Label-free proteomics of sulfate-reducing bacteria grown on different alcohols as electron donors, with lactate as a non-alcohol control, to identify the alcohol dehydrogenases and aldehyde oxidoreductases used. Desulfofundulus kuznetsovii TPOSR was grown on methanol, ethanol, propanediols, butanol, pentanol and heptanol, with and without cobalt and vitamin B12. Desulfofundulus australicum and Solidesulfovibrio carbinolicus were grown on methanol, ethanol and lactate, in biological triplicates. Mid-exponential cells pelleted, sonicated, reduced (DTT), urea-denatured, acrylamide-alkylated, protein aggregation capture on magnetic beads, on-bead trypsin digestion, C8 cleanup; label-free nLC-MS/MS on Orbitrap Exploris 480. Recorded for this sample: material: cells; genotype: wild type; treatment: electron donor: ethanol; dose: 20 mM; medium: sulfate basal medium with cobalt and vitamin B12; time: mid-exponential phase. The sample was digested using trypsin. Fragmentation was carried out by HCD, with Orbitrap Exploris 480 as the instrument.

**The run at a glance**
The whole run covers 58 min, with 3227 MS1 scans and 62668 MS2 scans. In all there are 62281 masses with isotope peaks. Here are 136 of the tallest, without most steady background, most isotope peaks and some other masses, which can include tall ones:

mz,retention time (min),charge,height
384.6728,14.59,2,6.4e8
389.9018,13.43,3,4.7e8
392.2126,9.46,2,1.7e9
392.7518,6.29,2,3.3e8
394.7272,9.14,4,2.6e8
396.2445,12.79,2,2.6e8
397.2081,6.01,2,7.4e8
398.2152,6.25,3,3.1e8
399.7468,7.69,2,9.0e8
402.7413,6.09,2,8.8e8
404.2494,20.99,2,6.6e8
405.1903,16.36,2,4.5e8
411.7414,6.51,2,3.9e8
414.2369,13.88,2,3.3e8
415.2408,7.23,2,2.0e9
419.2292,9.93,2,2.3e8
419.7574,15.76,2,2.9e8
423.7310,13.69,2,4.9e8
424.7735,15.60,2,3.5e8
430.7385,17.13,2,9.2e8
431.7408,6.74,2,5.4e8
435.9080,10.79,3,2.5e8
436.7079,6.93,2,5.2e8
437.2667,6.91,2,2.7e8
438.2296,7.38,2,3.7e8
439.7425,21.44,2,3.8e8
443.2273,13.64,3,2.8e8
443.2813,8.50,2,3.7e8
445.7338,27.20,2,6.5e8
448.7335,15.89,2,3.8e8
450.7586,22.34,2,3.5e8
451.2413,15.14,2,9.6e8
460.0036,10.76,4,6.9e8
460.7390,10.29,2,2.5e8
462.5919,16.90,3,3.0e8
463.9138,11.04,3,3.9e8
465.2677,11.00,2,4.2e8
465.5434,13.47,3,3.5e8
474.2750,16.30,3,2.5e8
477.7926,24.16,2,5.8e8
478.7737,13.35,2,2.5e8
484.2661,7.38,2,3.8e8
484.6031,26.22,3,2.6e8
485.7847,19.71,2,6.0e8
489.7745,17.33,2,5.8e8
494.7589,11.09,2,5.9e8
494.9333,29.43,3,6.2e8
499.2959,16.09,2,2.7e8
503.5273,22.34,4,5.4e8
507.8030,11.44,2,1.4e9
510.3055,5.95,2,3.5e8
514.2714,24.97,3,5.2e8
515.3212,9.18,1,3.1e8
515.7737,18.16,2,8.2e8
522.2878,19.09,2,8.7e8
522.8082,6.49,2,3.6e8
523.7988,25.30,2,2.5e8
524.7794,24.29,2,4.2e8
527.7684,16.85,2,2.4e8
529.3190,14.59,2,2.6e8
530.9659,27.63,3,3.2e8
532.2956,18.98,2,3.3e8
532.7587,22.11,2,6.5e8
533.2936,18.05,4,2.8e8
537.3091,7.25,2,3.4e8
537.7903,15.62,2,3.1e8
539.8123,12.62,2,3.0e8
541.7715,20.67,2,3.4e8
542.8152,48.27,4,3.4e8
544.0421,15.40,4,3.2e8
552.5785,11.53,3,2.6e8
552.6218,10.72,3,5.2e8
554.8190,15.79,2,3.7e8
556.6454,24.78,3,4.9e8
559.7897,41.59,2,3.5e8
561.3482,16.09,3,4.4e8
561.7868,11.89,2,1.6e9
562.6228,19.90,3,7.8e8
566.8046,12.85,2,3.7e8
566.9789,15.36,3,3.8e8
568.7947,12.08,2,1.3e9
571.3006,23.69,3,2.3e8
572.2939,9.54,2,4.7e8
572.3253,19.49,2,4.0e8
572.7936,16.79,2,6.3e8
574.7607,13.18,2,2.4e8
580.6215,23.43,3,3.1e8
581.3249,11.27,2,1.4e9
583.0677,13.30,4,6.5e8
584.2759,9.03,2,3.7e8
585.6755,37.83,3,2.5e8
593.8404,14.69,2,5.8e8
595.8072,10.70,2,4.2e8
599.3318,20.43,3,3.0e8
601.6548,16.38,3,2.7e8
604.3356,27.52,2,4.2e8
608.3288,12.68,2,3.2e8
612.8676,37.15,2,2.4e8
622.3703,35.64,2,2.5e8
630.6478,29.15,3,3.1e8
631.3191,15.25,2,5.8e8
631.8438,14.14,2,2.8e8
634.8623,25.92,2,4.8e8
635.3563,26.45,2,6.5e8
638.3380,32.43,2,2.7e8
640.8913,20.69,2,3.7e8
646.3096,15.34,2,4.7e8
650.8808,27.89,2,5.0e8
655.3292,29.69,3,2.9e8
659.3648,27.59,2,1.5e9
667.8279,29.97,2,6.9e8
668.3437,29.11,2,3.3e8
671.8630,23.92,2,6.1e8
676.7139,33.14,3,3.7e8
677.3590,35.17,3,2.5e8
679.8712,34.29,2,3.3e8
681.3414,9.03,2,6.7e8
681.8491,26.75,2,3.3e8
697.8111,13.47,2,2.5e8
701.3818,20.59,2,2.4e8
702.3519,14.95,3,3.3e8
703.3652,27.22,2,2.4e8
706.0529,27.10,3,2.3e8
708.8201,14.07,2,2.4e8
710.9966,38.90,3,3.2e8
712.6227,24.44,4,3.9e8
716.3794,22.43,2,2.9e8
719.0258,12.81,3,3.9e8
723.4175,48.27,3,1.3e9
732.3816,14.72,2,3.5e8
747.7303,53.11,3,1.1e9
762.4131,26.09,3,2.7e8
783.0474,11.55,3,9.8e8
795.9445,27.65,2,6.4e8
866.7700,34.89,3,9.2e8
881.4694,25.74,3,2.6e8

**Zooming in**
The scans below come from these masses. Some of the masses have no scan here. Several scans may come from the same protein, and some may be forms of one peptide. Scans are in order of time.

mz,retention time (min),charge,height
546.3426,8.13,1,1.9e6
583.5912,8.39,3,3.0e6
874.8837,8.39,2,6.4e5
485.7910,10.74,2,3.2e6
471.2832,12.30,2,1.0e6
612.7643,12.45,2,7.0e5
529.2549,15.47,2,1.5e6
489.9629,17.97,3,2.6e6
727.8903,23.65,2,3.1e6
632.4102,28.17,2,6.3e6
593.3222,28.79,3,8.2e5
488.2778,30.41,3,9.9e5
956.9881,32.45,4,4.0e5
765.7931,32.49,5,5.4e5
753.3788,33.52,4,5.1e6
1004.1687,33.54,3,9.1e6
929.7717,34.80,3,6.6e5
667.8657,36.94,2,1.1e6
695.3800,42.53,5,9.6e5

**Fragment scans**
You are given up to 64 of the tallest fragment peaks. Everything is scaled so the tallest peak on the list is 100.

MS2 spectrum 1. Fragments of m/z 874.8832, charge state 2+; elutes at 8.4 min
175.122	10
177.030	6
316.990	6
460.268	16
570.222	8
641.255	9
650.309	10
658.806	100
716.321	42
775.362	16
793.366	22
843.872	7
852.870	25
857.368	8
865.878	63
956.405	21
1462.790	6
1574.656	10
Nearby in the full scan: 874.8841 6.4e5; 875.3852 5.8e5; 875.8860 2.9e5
Fragment annotation:
| m/z | ion |
|---|---|
| 175.122 | y1+ |
| 460.268 | y3+ |
| 793.366 | y6+ |
| 658.806 | y11++ |
| 716.321 | y12++ |
| 570.222 | b5+ |
| 641.255 | b6+ |
| 956.405 | b9+ |
| 1574.656 | b14+ |
| 775.362 | y6-H2O+ |
| 650.309 | y11-NH3++ |
| 865.878 | parent-H2O++ |
Proposed peptide: TTDDHATVDMSDRER
Est. probability: 99%
Protein: 5'-deoxynucleotidase (C3Y92_02985, A0A4P6HK82, Solidesulfovibrio carbinolicus)

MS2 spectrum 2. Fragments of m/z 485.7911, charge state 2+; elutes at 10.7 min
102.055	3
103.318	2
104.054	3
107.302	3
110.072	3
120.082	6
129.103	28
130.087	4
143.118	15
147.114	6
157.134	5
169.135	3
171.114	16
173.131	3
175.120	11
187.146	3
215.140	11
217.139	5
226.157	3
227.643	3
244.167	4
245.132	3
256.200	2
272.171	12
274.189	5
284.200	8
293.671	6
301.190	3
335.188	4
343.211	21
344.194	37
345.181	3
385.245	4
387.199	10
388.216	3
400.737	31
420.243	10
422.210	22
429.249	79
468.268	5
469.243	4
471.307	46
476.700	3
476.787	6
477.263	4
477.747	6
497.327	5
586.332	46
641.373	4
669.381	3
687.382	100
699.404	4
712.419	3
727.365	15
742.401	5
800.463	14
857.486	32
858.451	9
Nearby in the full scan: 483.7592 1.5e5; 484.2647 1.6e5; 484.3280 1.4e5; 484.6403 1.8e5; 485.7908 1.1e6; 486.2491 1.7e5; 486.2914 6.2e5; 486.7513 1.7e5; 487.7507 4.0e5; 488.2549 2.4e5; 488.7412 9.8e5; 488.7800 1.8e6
Fragment annotation:
| m/z | ion |
|---|---|
| 175.120 | y1+ |
| 272.171 | y2+ |
| 343.211 | y3+ |
| 471.307 | y4+ |
| 586.332 | y5+ |
| 293.671 | y5++ |
| 687.382 | y6+ |
| 344.194 | y6++ |
| 800.463 | y7+ |
| 400.737 | y7++ |
| 857.486 | y8+ |
| 429.249 | y8++ |
| 171.114 | b2+ |
| 284.200 | b3+ |
| 385.245 | b4+ |
| 699.404 | b7+ |
| 227.643 | y4-NH3++ |
| 669.381 | y6-H2O+ |
| 335.188 | y6-H2O++ |
| 420.243 | y8-H2O++ |
| 143.118 | a2+ |
| 256.200 | a3+ |
| 476.787 | parent-H2O++ |
| 187.146 | internal-IT-CO |
| 215.140 | internal-IT |
| 345.181 | internal-TDK |
Proposed peptide: LGITDKAPR
Est. probability: 99%
Protein: Histidine kinase (C3Y92_09280, A0A4P6HJL6, Solidesulfovibrio carbinolicus)

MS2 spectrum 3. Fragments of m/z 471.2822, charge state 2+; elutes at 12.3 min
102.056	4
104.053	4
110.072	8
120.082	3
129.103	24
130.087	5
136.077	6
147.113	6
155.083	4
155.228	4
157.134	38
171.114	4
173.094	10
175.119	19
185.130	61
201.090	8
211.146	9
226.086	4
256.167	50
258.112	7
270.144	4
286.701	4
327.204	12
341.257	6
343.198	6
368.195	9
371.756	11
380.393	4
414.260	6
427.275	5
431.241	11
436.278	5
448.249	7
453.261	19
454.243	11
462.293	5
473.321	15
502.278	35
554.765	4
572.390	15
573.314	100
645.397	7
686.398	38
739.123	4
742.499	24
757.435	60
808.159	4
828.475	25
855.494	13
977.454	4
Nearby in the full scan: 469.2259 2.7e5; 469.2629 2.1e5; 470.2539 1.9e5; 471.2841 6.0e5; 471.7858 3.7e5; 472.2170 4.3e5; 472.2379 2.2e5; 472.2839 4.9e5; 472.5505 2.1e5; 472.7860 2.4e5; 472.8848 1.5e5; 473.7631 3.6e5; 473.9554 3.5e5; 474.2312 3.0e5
Fragment annotation:
| m/z | ion |
|---|---|
| 175.119 | y1+ |
| 431.241 | y4+ |
| 502.278 | y5+ |
| 573.314 | y6+ |
| 686.398 | y7+ |
| 757.435 | y8+ |
| 828.475 | y9+ |
| 185.130 | b2+ |
| 256.167 | b3+ |
| 157.134 | a2+ |
| 327.204 | internal-AAIA |
Proposed peptide: IAAIAAANAR
Est. probability: 99%
Protein: Histidine kinase (C3Y92_15445, A0A4P6HMT6, Solidesulfovibrio carbinolicus)

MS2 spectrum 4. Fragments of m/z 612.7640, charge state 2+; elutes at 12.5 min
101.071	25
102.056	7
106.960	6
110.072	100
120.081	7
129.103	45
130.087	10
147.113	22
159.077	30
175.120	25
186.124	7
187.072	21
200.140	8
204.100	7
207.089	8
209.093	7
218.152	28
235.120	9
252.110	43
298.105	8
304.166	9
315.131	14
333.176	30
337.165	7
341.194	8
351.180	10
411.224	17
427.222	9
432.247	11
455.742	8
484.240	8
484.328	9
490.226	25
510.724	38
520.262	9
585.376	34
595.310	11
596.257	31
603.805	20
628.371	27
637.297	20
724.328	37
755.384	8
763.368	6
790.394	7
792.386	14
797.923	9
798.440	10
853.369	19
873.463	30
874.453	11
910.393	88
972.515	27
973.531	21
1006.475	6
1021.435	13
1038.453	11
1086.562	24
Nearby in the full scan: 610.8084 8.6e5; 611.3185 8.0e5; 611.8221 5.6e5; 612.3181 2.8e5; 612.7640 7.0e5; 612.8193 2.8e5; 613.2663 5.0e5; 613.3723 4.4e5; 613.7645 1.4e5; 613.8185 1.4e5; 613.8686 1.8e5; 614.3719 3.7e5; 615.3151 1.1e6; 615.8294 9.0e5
Fragment annotation:
| m/z | ion |
|---|---|
| 175.120 | y1+ |
| 304.166 | y2+ |
| 490.226 | y4+ |
| 637.297 | y5+ |
| 724.328 | y6+ |
| 853.369 | y7+ |
| 910.393 | y8+ |
| 1038.453 | y9+ |
| 187.072 | b2+ |
| 315.131 | b3+ |
| 1021.435 | y9-NH3+ |
| 510.724 | y9-H2O++ |
| 298.105 | b3-NH3+ |
| 159.077 | a2+ |
| 101.071 | imm(Q) |
| 102.056 | imm(E) |
| 120.081 | imm(F) |
Proposed peptide: DAQGESFGEER
Est. probability: 99%
Protein: Histidine kinase (C3Y92_15445, A0A4P6HMT6, Solidesulfovibrio carbinolicus)
Looks chimeric with: HNVGGMPVVDAK (2+, m/z 612.32): y1+ 147.113, y2+ 218.152, b2+ 252.110, y3+ 333.176, b3+ 351.180, y4+ 432.247, y6+ 628.371, b8+ 792.386, b10+ 1006.475, y11+ 1086.562

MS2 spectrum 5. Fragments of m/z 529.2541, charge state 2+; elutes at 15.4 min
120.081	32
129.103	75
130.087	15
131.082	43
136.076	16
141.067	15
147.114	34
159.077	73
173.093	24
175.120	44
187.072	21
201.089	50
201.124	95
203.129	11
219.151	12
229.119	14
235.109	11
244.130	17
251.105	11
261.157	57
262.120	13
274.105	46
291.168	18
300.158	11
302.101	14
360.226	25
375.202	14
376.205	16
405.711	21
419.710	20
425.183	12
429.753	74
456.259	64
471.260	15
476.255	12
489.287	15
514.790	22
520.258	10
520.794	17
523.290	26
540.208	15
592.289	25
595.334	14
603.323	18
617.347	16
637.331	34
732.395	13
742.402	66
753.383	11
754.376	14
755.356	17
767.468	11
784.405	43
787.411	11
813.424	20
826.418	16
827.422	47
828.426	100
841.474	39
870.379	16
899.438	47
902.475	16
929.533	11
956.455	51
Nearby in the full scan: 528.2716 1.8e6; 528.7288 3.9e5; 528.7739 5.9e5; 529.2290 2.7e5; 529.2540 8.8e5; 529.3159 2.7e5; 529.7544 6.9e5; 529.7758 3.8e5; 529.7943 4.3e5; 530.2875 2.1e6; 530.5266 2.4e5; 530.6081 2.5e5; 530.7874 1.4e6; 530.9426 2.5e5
Fragment annotation:
| m/z | ion |
|---|---|
| 147.114 | y1+ |
| 261.157 | y2+ |
| 360.226 | y3+ |
| 523.290 | y4+ |
| 637.331 | y5+ |
| 784.405 | y6+ |
| 899.438 | y7+ |
| 956.455 | y8+ |
| 159.077 | b2+ |
| 274.105 | b3+ |
| 129.103 | y1-H2O+ |
| 130.087 | y1-NH3+ |
| 244.130 | y2-NH3+ |
| 141.067 | b2-H2O+ |
| 131.082 | a2+ |
| 425.183 | internal-FNY |
| 540.208 | internal-DFNY |
| 120.081 | imm(F) |
| 136.076 | imm(Y) |
Proposed peptide: TGDFNYVNK
Est. probability: 99%
Protein: 5'-deoxynucleotidase (C3Y92_02985, A0A4P6HK82, Solidesulfovibrio carbinolicus)

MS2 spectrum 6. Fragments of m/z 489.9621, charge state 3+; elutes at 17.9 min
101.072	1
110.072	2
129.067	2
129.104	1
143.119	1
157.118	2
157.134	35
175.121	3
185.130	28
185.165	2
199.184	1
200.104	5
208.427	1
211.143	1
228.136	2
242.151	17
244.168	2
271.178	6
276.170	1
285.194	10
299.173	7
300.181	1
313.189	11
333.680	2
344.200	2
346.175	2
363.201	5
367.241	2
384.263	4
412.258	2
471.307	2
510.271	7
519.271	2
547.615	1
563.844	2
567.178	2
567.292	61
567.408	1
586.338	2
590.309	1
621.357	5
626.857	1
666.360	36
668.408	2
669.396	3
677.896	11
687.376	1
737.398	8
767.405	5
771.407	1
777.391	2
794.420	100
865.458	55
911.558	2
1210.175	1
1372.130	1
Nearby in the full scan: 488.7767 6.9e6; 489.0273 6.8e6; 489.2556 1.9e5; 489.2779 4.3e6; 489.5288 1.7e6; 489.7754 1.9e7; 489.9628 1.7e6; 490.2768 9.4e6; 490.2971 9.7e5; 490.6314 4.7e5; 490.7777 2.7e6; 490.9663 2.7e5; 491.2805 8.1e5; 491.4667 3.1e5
Compared with scan 2, the neutral mass is about 497.30 Da heavier. Shared peaks include that scan's y1+, y4+, y5+, y6+ and y6++. Moved by the same mass, divided by the ion's charge: that scan's b2+ to 668.408 (b6+ here), y8++ to 677.896 (y12++ here).
Fragment annotation:
| m/z | ion |
|---|---|
| 175.121 | y1+ |
| 471.307 | y4+ |
| 586.338 | y5+ |
| 687.376 | y6+ |
| 344.200 | y6++ |
| 563.844 | y10++ |
| 621.357 | y11++ |
| 677.896 | y12++ |
| 668.408 | b6+ |
| 669.396 | y12-NH3++ |
| 199.184 | a2+ |
Proposed peptide: ILDRLGITDKAPR
Est. probability: 90%
Protein: Histidine kinase (C3Y92_09280, A0A4P6HJL6, Solidesulfovibrio carbinolicus)
Looks chimeric with: IAGAVGFSTR (2+, m/z 489.77): b2+ 185.130, b3+ 242.151, y2+ 276.170, b4+ 313.189, y3+ 363.201, b5+ 412.258, y4+ 510.271, y5+ 567.292, y6+ 666.360, y7+ 737.398, y8+ 794.420, y9+ 865.458

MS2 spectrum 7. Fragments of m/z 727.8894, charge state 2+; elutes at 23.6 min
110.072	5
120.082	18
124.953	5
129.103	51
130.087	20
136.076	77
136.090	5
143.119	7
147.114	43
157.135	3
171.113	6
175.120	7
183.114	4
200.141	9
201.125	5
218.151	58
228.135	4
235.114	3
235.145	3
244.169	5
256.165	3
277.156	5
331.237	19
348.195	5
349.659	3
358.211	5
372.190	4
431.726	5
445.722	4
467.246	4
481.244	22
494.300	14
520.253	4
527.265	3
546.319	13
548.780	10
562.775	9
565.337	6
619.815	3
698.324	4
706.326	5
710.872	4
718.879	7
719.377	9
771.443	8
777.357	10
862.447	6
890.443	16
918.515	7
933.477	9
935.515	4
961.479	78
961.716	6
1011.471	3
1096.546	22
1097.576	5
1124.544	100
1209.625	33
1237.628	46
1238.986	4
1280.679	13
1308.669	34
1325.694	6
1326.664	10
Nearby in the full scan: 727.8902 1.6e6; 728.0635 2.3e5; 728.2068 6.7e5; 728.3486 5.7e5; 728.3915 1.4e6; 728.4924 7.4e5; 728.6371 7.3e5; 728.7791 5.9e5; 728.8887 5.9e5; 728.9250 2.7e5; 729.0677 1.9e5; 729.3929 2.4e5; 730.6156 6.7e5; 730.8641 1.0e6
Fragment annotation:
| m/z | ion |
|---|---|
| 147.114 | y1+ |
| 218.151 | y2+ |
| 331.237 | y3+ |
| 494.300 | y4+ |
| 565.337 | y5+ |
| 935.515 | y9+ |
| 546.319 | y10++ |
| 520.253 | b4+ |
| 706.326 | b6+ |
| 777.357 | b7+ |
| 890.443 | b8+ |
| 445.722 | b8++ |
| 961.479 | b9+ |
| 481.244 | b9++ |
| 1124.544 | b10+ |
| 562.775 | b10++ |
| 1237.628 | b11+ |
| 1308.669 | b12+ |
| 129.103 | y1-H2O+ |
| 130.087 | y1-NH3+ |
| 200.141 | y2-H2O+ |
| 201.125 | y2-NH3+ |
| 862.447 | a8+ |
| 1096.546 | a10+ |
| 1280.679 | a12+ |
| 718.879 | parent-H2O++ |
| 719.377 | parent-NH3++ |
| 256.165 | internal-ALA |
| 277.156 | internal-YL |
| 348.195 | internal-LAY |
| 120.082 | imm(F) |
| 136.076 | imm(Y) |
Proposed peptide: FTDRGEALAYLAK
Est. probability: 99%
Protein: Histidine kinase (C3Y92_09280, A0A4P6HJL6, Solidesulfovibrio carbinolicus)

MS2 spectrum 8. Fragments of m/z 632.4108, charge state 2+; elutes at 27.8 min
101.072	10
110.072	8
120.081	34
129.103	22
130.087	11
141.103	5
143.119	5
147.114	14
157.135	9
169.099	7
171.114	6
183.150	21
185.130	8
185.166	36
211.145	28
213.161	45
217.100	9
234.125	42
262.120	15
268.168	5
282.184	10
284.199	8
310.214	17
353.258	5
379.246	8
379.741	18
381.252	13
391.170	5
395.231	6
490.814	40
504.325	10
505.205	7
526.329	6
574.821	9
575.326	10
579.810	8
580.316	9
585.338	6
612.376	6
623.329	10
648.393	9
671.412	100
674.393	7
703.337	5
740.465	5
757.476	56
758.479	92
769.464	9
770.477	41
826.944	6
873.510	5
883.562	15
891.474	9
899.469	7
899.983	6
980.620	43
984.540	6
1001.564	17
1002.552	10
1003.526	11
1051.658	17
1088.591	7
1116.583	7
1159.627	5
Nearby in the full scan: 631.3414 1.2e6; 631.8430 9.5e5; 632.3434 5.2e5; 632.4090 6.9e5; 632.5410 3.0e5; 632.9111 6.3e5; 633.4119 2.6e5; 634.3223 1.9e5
Fragment annotation:
| m/z | ion |
|---|---|
| 147.114 | y1+ |
| 671.412 | y7+ |
| 770.477 | y8+ |
| 883.562 | y9+ |
| 980.620 | y10+ |
| 490.814 | y10++ |
| 1051.658 | y11+ |
| 526.329 | y11++ |
| 213.161 | b2+ |
| 284.199 | b3+ |
| 381.252 | b4+ |
| 129.103 | y1-H2O+ |
| 130.087 | y1-NH3+ |
| 185.166 | a2+ |
| 353.258 | a4+ |
| 268.168 | internal-VAP |
| 282.184 | internal-API |
| 310.214 | internal-PIV |
Proposed peptide: LVAPIVPAVASVK
Est. probability: 99%
Protein: Carbonic anhydrase (C3Y92_10155, A0A4P6I1C1, Solidesulfovibrio carbinolicus)

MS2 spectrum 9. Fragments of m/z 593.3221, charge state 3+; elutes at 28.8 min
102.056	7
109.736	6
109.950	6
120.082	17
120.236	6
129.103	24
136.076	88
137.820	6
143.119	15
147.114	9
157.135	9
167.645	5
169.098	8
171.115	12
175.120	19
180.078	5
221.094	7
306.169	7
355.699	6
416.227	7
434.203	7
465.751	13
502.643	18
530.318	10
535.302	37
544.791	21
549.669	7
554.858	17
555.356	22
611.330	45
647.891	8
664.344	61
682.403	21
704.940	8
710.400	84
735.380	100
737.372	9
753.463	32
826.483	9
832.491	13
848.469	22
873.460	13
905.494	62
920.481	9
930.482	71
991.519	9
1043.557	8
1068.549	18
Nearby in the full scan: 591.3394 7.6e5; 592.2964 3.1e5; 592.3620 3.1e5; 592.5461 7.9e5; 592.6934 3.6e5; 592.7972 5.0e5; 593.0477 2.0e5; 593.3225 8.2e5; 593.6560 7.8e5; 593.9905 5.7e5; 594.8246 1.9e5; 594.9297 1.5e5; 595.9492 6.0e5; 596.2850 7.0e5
Fragment annotation:
| m/z | ion |
|---|---|
| 175.120 | y1+ |
| 535.302 | y4+ |
| 664.344 | y5+ |
| 735.380 | y6+ |
| 848.469 | y7+ |
| 905.494 | y8+ |
| 1068.549 | y9+ |
| 611.330 | b7+ |
| 306.169 | b7++ |
| 710.400 | b8+ |
| 355.699 | b8++ |
| 873.460 | b9+ |
| 930.482 | b10+ |
| 465.751 | b10++ |
| 1043.557 | b11+ |
| 416.227 | y7-NH3++ |
| 682.403 | a8+ |
| 143.119 | internal-AV-CO |
| 169.098 | internal-PA |
| 171.115 | internal-AV |
| 221.094 | internal-YG |
| 102.056 | imm(E) |
| 120.082 | imm(F) |
| 136.076 | imm(Y) |
Proposed peptide: ASGRPAAVYGLAENFVR
Est. probability: 99%
Protein: Histidine kinase (C3Y92_09280, A0A4P6HJL6, Solidesulfovibrio carbinolicus)

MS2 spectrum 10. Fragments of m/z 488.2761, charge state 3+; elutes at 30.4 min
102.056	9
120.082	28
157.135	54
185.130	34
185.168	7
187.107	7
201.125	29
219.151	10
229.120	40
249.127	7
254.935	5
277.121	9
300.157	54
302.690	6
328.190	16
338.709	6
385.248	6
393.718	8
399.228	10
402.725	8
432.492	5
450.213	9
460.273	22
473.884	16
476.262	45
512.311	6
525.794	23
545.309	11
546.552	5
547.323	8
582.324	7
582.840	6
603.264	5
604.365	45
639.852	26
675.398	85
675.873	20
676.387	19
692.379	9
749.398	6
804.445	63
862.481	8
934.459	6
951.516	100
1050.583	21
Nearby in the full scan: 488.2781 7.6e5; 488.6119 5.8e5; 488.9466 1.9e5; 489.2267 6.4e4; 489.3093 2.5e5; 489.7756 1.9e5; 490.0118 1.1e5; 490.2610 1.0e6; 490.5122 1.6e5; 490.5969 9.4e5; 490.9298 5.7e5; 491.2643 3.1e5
Fragment annotation:
| m/z | ion |
|---|---|
| 604.365 | y5+ |
| 302.690 | y5++ |
| 675.398 | y6+ |
| 804.445 | y7+ |
| 402.725 | y7++ |
| 951.516 | y8+ |
| 476.262 | y8++ |
| 1050.583 | y9+ |
| 525.794 | y9++ |
| 639.852 | y11++ |
| 185.130 | b2+ |
| 300.157 | b3+ |
| 512.311 | b5+ |
| 393.718 | y7-H2O++ |
| 157.135 | a2+ |
| 201.125 | internal-DL-CO |
| 229.120 | internal-DL |
| 249.127 | internal-FE-CO |
| 277.121 | internal-FE |
| 328.190 | internal-DLV |
| 399.228 | internal-ADLV |
| 102.056 | imm(E) |
| 120.082 | imm(F) |
Proposed peptide: LADLVFEAGMLRK
Est. probability: 99%
Protein: 5'-deoxynucleotidase (C3Y92_02985, A0A4P6HK82, Solidesulfovibrio carbinolicus)

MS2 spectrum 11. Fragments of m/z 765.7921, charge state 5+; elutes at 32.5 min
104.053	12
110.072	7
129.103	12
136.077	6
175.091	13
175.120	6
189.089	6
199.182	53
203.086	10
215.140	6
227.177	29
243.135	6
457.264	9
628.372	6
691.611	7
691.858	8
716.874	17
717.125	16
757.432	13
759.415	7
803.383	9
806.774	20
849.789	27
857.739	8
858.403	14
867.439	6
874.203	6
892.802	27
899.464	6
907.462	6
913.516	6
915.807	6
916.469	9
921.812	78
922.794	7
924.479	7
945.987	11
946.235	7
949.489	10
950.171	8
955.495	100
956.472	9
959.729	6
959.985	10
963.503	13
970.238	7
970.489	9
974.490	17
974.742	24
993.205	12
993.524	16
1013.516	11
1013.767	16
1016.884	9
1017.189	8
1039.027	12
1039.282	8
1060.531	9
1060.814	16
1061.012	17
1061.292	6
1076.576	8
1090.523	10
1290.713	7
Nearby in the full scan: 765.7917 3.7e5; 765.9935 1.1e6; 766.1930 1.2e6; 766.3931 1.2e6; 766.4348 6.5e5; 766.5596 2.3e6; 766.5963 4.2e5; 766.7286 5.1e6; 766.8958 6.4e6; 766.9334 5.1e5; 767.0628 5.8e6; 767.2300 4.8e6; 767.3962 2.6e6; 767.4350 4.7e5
Fragment annotation:
| m/z | ion |
|---|---|
| 913.516 | y9+ |
| 457.264 | y9++ |
| 1090.523 | y20++ |
| 803.383 | y22+++ |
| 857.739 | y23+++ |
| 203.086 | b2+ |
| 924.479 | b18++ |
| 129.103 | y1-H2O+ |
| 175.091 | a2+ |
| 104.053 | imm(M) |
| 110.072 | imm(H) |
| 136.077 | imm(Y) |
Proposed peptide: MAADGKIKVVGALYDIDSGDVHWFGEHPSNANLIGK
Est. probability: 60%
Protein: Carbonic anhydrase (C3Y92_10155, A0A4P6I1C1, Solidesulfovibrio carbinolicus), if the peptide is right

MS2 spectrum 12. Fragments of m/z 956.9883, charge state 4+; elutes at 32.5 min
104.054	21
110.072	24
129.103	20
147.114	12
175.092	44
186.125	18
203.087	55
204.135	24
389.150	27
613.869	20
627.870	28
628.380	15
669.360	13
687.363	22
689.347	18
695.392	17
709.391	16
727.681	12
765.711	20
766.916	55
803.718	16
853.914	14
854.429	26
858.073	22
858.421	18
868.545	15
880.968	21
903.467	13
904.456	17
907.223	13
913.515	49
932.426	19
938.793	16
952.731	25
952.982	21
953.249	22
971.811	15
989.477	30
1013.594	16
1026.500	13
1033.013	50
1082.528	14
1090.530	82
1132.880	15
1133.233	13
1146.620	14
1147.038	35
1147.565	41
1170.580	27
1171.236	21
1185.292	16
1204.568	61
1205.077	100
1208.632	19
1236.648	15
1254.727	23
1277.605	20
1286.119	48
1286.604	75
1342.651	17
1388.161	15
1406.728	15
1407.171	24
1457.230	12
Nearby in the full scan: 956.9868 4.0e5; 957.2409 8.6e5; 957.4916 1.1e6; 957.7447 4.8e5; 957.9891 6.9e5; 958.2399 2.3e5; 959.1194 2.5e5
Fragment annotation:
| m/z | ion |
|---|---|
| 147.114 | y1+ |
| 204.135 | y2+ |
| 913.515 | y9+ |
| 1236.648 | y12+ |
| 853.914 | y15++ |
| 903.467 | y16++ |
| 989.477 | y18++ |
| 1033.013 | y19++ |
| 1090.530 | y20++ |
| 1147.038 | y21++ |
| 1204.568 | y22++ |
| 1286.119 | y23++ |
| 1342.651 | y24++ |
| 203.087 | b2+ |
| 389.150 | b4+ |
| 687.363 | b7+ |
| 1013.594 | b10+ |
| 1254.727 | b13+ |
| 627.870 | b13++ |
| 709.391 | b14++ |
| 766.916 | b15++ |
| 880.968 | b17++ |
| 952.982 | b19++ |
| 1388.161 | b26++ |
| 129.103 | y1-H2O+ |
| 186.125 | y2-H2O+ |
| 1277.605 | y23-NH3++ |
| 175.092 | a2+ |
| 952.731 | parent-NH3++++ |
| 104.054 | imm(M) |
| 110.072 | imm(H) |
| 1205.077 | y22++ 13C |
Proposed peptide: MAADGKIKVVGALYDIDSGDVHWFGEHPSNANLIGK
Est. probability: 99%
Protein: Carbonic anhydrase (C3Y92_10155, A0A4P6I1C1, Solidesulfovibrio carbinolicus)

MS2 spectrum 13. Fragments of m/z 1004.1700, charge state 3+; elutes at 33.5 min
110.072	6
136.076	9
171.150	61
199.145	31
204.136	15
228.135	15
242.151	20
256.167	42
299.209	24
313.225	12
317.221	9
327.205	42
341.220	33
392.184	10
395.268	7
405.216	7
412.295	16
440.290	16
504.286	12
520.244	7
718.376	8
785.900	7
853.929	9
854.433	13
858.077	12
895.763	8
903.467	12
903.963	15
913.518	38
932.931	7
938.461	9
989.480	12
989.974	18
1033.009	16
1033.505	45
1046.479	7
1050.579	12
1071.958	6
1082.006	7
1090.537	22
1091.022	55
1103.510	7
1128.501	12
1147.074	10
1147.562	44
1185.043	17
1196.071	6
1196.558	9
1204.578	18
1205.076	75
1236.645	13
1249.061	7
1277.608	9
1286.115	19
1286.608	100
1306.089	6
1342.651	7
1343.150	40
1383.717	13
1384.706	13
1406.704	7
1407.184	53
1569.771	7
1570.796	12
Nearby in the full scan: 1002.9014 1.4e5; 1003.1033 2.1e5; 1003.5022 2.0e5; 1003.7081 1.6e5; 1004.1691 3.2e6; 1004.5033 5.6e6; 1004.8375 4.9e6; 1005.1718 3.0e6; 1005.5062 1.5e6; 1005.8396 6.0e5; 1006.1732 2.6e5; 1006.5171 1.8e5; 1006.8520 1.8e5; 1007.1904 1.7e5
Compared with scan 12, this peptide measures about 814.44 Da lighter. The peaks in common include that scan's y12+, y15++, y16++, y18++, y19++, y22++, y23++ and y24++. Moved by the same mass: that scan's b13+ to 440.290 (b5+ here).
Fragment annotation:
| m/z | ion |
|---|---|
| 204.136 | y2+ |
| 317.221 | y3+ |
| 913.518 | y9+ |
| 1050.579 | y10+ |
| 1236.645 | y12+ |
| 1383.717 | y13+ |
| 1569.771 | y14+ |
| 853.929 | y15++ |
| 903.467 | y16++ |
| 989.480 | y18++ |
| 1033.009 | y19++ |
| 1147.074 | y21++ |
| 1204.578 | y22++ |
| 1286.115 | y23++ |
| 1342.651 | y24++ |
| 199.145 | b2+ |
| 256.167 | b3+ |
| 327.205 | b4+ |
| 440.290 | b5+ |
| 718.376 | b7+ |
| 1090.537 | b11+ |
| 299.209 | y3-H2O+ |
| 412.295 | y4-H2O+ |
| 1082.006 | y20-NH3++ |
| 1196.071 | y22-NH3++ |
| 1277.608 | y23-NH3++ |
| 171.150 | a2+ |
| 228.135 | internal-NL |
| 242.151 | internal-GAL |
| 341.220 | internal-NLI |
| 392.184 | internal-LYD |
| 405.216 | internal-GALY |
| 110.072 | imm(H) |
| 136.076 | imm(Y) |
| 854.433 | y15++ 13C |
| 903.963 | y16++ 13C |
| 989.974 | y18++ 13C |
Proposed peptide: VVGALYDIDSGDVHWFGEHPSNANLIGK
Est. probability: 99%
Protein: Carbonic anhydrase (C3Y92_10155, A0A4P6I1C1, Solidesulfovibrio carbinolicus)

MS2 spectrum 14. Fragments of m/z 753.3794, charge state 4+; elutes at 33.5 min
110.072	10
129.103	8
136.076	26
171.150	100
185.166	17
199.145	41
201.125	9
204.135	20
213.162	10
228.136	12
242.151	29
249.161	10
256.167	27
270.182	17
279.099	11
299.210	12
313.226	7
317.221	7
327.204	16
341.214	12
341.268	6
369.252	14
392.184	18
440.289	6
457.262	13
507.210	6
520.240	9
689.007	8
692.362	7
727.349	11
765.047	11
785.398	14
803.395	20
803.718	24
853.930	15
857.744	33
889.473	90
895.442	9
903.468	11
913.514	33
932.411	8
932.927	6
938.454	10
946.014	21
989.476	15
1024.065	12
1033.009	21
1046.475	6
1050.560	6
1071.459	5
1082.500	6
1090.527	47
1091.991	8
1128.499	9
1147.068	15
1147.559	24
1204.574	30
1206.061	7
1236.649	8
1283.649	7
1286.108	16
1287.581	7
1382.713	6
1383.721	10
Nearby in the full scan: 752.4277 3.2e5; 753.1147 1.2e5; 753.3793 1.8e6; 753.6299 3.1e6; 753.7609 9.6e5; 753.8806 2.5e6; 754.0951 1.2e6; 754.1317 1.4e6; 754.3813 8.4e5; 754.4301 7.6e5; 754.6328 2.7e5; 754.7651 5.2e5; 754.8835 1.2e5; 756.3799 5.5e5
The same neutral mass as scan 13, at another charge and at about the same time. Recurring here: that scan's y13+, y15++, y16++, y18++, y19++, y21++, y22++ and y23++.
Fragment annotation:
| m/z | ion |
|---|---|
| 204.135 | y2+ |
| 317.221 | y3+ |
| 913.514 | y9+ |
| 457.262 | y9++ |
| 1050.560 | y10+ |
| 1236.649 | y12+ |
| 1383.721 | y13+ |
| 692.362 | y13++ |
| 785.398 | y14++ |
| 853.930 | y15++ |
| 903.468 | y16++ |
| 989.476 | y18++ |
| 1033.009 | y19++ |
| 689.007 | y19+++ |
| 1090.527 | y20++ |
| 727.349 | y20+++ |
| 1147.068 | y21++ |
| 765.047 | y21+++ |
| 1204.574 | y22++ |
| 803.395 | y22+++ |
| 1286.108 | y23++ |
| 857.744 | y23+++ |
| 895.442 | y24+++ |
| 199.145 | b2+ |
| 256.167 | b3+ |
| 327.204 | b4+ |
| 440.289 | b5+ |
| 129.103 | y1-H2O+ |
| 299.210 | y3-H2O+ |
| 171.150 | a2+ |
| 228.136 | internal-NL |
| 242.151 | internal-GAL |
| 279.099 | internal-YD |
| 392.184 | internal-LYD |
| 507.210 | internal-YDID |
| 110.072 | imm(H) |
| 136.076 | imm(Y) |
| 1147.559 | y21++ 13C |
Proposed peptide: VVGALYDIDSGDVHWFGEHPSNANLIGK
Est. probability: 99%
Protein: Carbonic anhydrase (C3Y92_10155, A0A4P6I1C1, Solidesulfovibrio carbinolicus)
Looks chimeric with: VIGVIPGQIVTEHLEMAPTVR (3+, m/z 753.76): b2+ 213.162, b3+ 270.182, b4+ 369.252, y11+ 1283.649, y12+ 1382.713

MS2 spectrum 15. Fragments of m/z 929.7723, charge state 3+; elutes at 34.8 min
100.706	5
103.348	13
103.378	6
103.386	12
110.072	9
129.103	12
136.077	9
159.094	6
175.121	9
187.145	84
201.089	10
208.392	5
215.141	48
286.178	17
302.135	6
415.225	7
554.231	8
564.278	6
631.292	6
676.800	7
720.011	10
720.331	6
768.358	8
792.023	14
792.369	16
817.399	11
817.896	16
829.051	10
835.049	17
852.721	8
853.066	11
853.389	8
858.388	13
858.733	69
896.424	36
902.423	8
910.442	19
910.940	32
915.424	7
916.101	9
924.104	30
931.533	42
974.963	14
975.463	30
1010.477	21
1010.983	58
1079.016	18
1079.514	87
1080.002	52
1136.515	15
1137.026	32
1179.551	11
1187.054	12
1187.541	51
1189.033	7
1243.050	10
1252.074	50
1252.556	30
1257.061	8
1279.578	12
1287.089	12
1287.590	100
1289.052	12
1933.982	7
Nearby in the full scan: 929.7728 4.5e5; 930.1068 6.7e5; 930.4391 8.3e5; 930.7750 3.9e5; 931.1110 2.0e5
Fragment annotation:
| m/z | ion |
|---|---|
| 175.121 | y1+ |
| 817.399 | y12++ |
| 910.442 | y13++ |
| 974.963 | y14++ |
| 1010.477 | y15++ |
| 1079.016 | y16++ |
| 1136.515 | y17++ |
| 1187.054 | y18++ |
| 1287.089 | y20++ |
| 215.141 | b2+ |
| 286.178 | b3+ |
| 415.225 | b4+ |
| 631.292 | b6+ |
| 768.358 | b7+ |
| 1243.050 | y19-NH3++ |
| 792.369 | b13-H2O++ |
| 187.145 | a2+ |
| 924.104 | parent-NH3+++ |
| 302.135 | internal-AET |
| 110.072 | imm(H) |
| 159.094 | imm(W) |
| 817.896 | y12++ 13C |
| 910.940 | y13++ 13C |
| 975.463 | y14++ 13C |
| 1137.026 | y17++ 13C |
Proposed peptide: TLAETDHAEWWFNGPNRQWWSR
Est. probability: 90%
Protein: 5'-deoxynucleotidase (C3Y92_02985, A0A4P6HK82, Solidesulfovibrio carbinolicus)

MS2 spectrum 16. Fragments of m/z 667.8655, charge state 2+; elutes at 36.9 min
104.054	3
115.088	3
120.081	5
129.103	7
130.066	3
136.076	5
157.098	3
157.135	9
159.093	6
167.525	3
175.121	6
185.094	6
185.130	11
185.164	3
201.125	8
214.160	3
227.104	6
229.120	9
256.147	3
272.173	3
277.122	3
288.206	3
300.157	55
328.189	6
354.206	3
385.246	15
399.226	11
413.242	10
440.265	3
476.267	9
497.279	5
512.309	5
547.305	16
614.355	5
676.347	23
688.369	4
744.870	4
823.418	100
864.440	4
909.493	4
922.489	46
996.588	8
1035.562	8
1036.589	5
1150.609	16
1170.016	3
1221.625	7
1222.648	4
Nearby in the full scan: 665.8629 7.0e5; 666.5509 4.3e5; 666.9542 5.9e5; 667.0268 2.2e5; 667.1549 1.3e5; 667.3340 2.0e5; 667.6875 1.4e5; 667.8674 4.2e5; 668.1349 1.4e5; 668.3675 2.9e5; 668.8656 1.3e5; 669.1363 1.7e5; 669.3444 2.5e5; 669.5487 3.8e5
Relative to scan 10, the neutral mass is about 128.09 Da lighter. Recurring here: that scan's b2+, b3+ and b5+. Moved by the same mass: scan 10's y5+ to 476.267 (y4+ here), y6+ to 547.305 (y5+ here), y7+ to 676.347 (y6+ here), y8+ to 823.418 (y7+ here), y9+ to 922.489 (y8+ here).
Fragment annotation:
| m/z | ion |
|---|---|
| 175.121 | y1+ |
| 288.206 | y2+ |
| 476.267 | y4+ |
| 547.305 | y5+ |
| 676.347 | y6+ |
| 823.418 | y7+ |
| 922.489 | y8+ |
| 1035.562 | y9+ |
| 1150.609 | y10+ |
| 1221.625 | y11+ |
| 185.130 | b2+ |
| 300.157 | b3+ |
| 413.242 | b4+ |
| 512.309 | b5+ |
| 157.135 | a2+ |
| 385.246 | a4+ |
| 201.125 | internal-DL-CO |
| 229.120 | internal-DL |
| 277.122 | internal-FE |
| 328.189 | internal-DLV |
| 399.226 | internal-ADLV |
| 104.054 | imm(M) |
| 120.081 | imm(F) |
Proposed peptide: LADLVFEAGMLR
Est. probability: 99%
Protein: 5'-deoxynucleotidase (C3Y92_02985, A0A4P6HK82, Solidesulfovibrio carbinolicus)

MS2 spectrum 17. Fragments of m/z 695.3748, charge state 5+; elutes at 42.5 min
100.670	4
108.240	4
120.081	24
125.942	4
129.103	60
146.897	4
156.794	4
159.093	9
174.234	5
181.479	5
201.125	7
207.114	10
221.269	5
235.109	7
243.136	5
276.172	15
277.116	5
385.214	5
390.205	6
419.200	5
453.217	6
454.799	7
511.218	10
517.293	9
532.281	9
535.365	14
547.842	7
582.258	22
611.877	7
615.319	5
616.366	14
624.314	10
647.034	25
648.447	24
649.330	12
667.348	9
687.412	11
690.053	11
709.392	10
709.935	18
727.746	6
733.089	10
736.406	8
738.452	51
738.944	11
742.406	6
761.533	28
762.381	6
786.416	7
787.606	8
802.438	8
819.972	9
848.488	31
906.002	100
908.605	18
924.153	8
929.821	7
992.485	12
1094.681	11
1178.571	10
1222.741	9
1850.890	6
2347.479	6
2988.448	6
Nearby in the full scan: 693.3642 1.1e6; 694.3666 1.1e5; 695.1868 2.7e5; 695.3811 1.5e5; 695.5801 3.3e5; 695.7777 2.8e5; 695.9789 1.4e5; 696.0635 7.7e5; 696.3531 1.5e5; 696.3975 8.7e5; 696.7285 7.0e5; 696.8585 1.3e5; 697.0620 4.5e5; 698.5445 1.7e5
Fragment annotation: none
Proposed peptide: no confident match

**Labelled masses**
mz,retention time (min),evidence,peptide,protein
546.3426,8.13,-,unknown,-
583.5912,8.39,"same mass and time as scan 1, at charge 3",TTDDHATVDMSDRER,5'-deoxynucleotidase (A0A4P6HK82)
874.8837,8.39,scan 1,TTDDHATVDMSDRER,5'-deoxynucleotidase (A0A4P6HK82)
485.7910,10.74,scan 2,LGITDKAPR,Histidine kinase (A0A4P6HJL6)
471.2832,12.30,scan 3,IAAIAAANAR,Histidine kinase (A0A4P6HMT6)
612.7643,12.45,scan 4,DAQGESFGEER,Histidine kinase (A0A4P6HMT6)
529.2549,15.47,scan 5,TGDFNYVNK,5'-deoxynucleotidase (A0A4P6HK82)
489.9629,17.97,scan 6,ILDRLGITDKAPR,Histidine kinase (A0A4P6HJL6)
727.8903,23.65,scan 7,FTDRGEALAYLAK,Histidine kinase (A0A4P6HJL6)
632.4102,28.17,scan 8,LVAPIVPAVASVK,Carbonic anhydrase (A0A4P6I1C1)
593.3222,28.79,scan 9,ASGRPAAVYGLAENFVR,Histidine kinase (A0A4P6HJL6)
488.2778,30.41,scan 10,LADLVFEAGMLRK,5'-deoxynucleotidase (A0A4P6HK82)
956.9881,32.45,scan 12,MAADGKIKVVGALYDIDSGDVHWFGEHPSNANLIGK,Carbonic anhydrase (A0A4P6I1C1)
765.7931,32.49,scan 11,MAADGKIKVVGALYDIDSGDVHWFGEHPSNANLIGK (uncertain),"Carbonic anhydrase (A0A4P6I1C1), if the peptide is right"
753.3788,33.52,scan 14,VVGALYDIDSGDVHWFGEHPSNANLIGK,Carbonic anhydrase (A0A4P6I1C1)
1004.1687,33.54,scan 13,VVGALYDIDSGDVHWFGEHPSNANLIGK,Carbonic anhydrase (A0A4P6I1C1)
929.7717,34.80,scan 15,TLAETDHAEWWFNGPNRQWWSR,5'-deoxynucleotidase (A0A4P6HK82)
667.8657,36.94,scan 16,LADLVFEAGMLR,5'-deoxynucleotidase (A0A4P6HK82)
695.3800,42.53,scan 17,unknown,-

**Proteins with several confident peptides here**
- Scans 1, 5, 10, 15 and 16: 5 peptides of 5'-deoxynucleotidase (C3Y92_02985, A0A4P6HK82, Solidesulfovibrio carbinolicus). These scans cover residues 2-16, 20-32, 87-95 and 182-203 of its 211 residues.
- Scans 2, 6, 7 and 9: 4 peptides of Histidine kinase (C3Y92_09280, A0A4P6HJL6, Solidesulfovibrio carbinolicus). These scans cover residues 197-239 of its 242 residues.
- Scans 3 and 4: 2 peptides of Histidine kinase (C3Y92_15445, A0A4P6HMT6, Solidesulfovibrio carbinolicus). These scans cover residues 460-480 of its 519 residues.
- Scans 8, 12, 13 and 14: 3 peptides of Carbonic anhydrase (C3Y92_10155, A0A4P6I1C1, Solidesulfovibrio carbinolicus). These scans cover residues 153-165 and 202-237 of its 237 residues. Scan 11 may belong here too.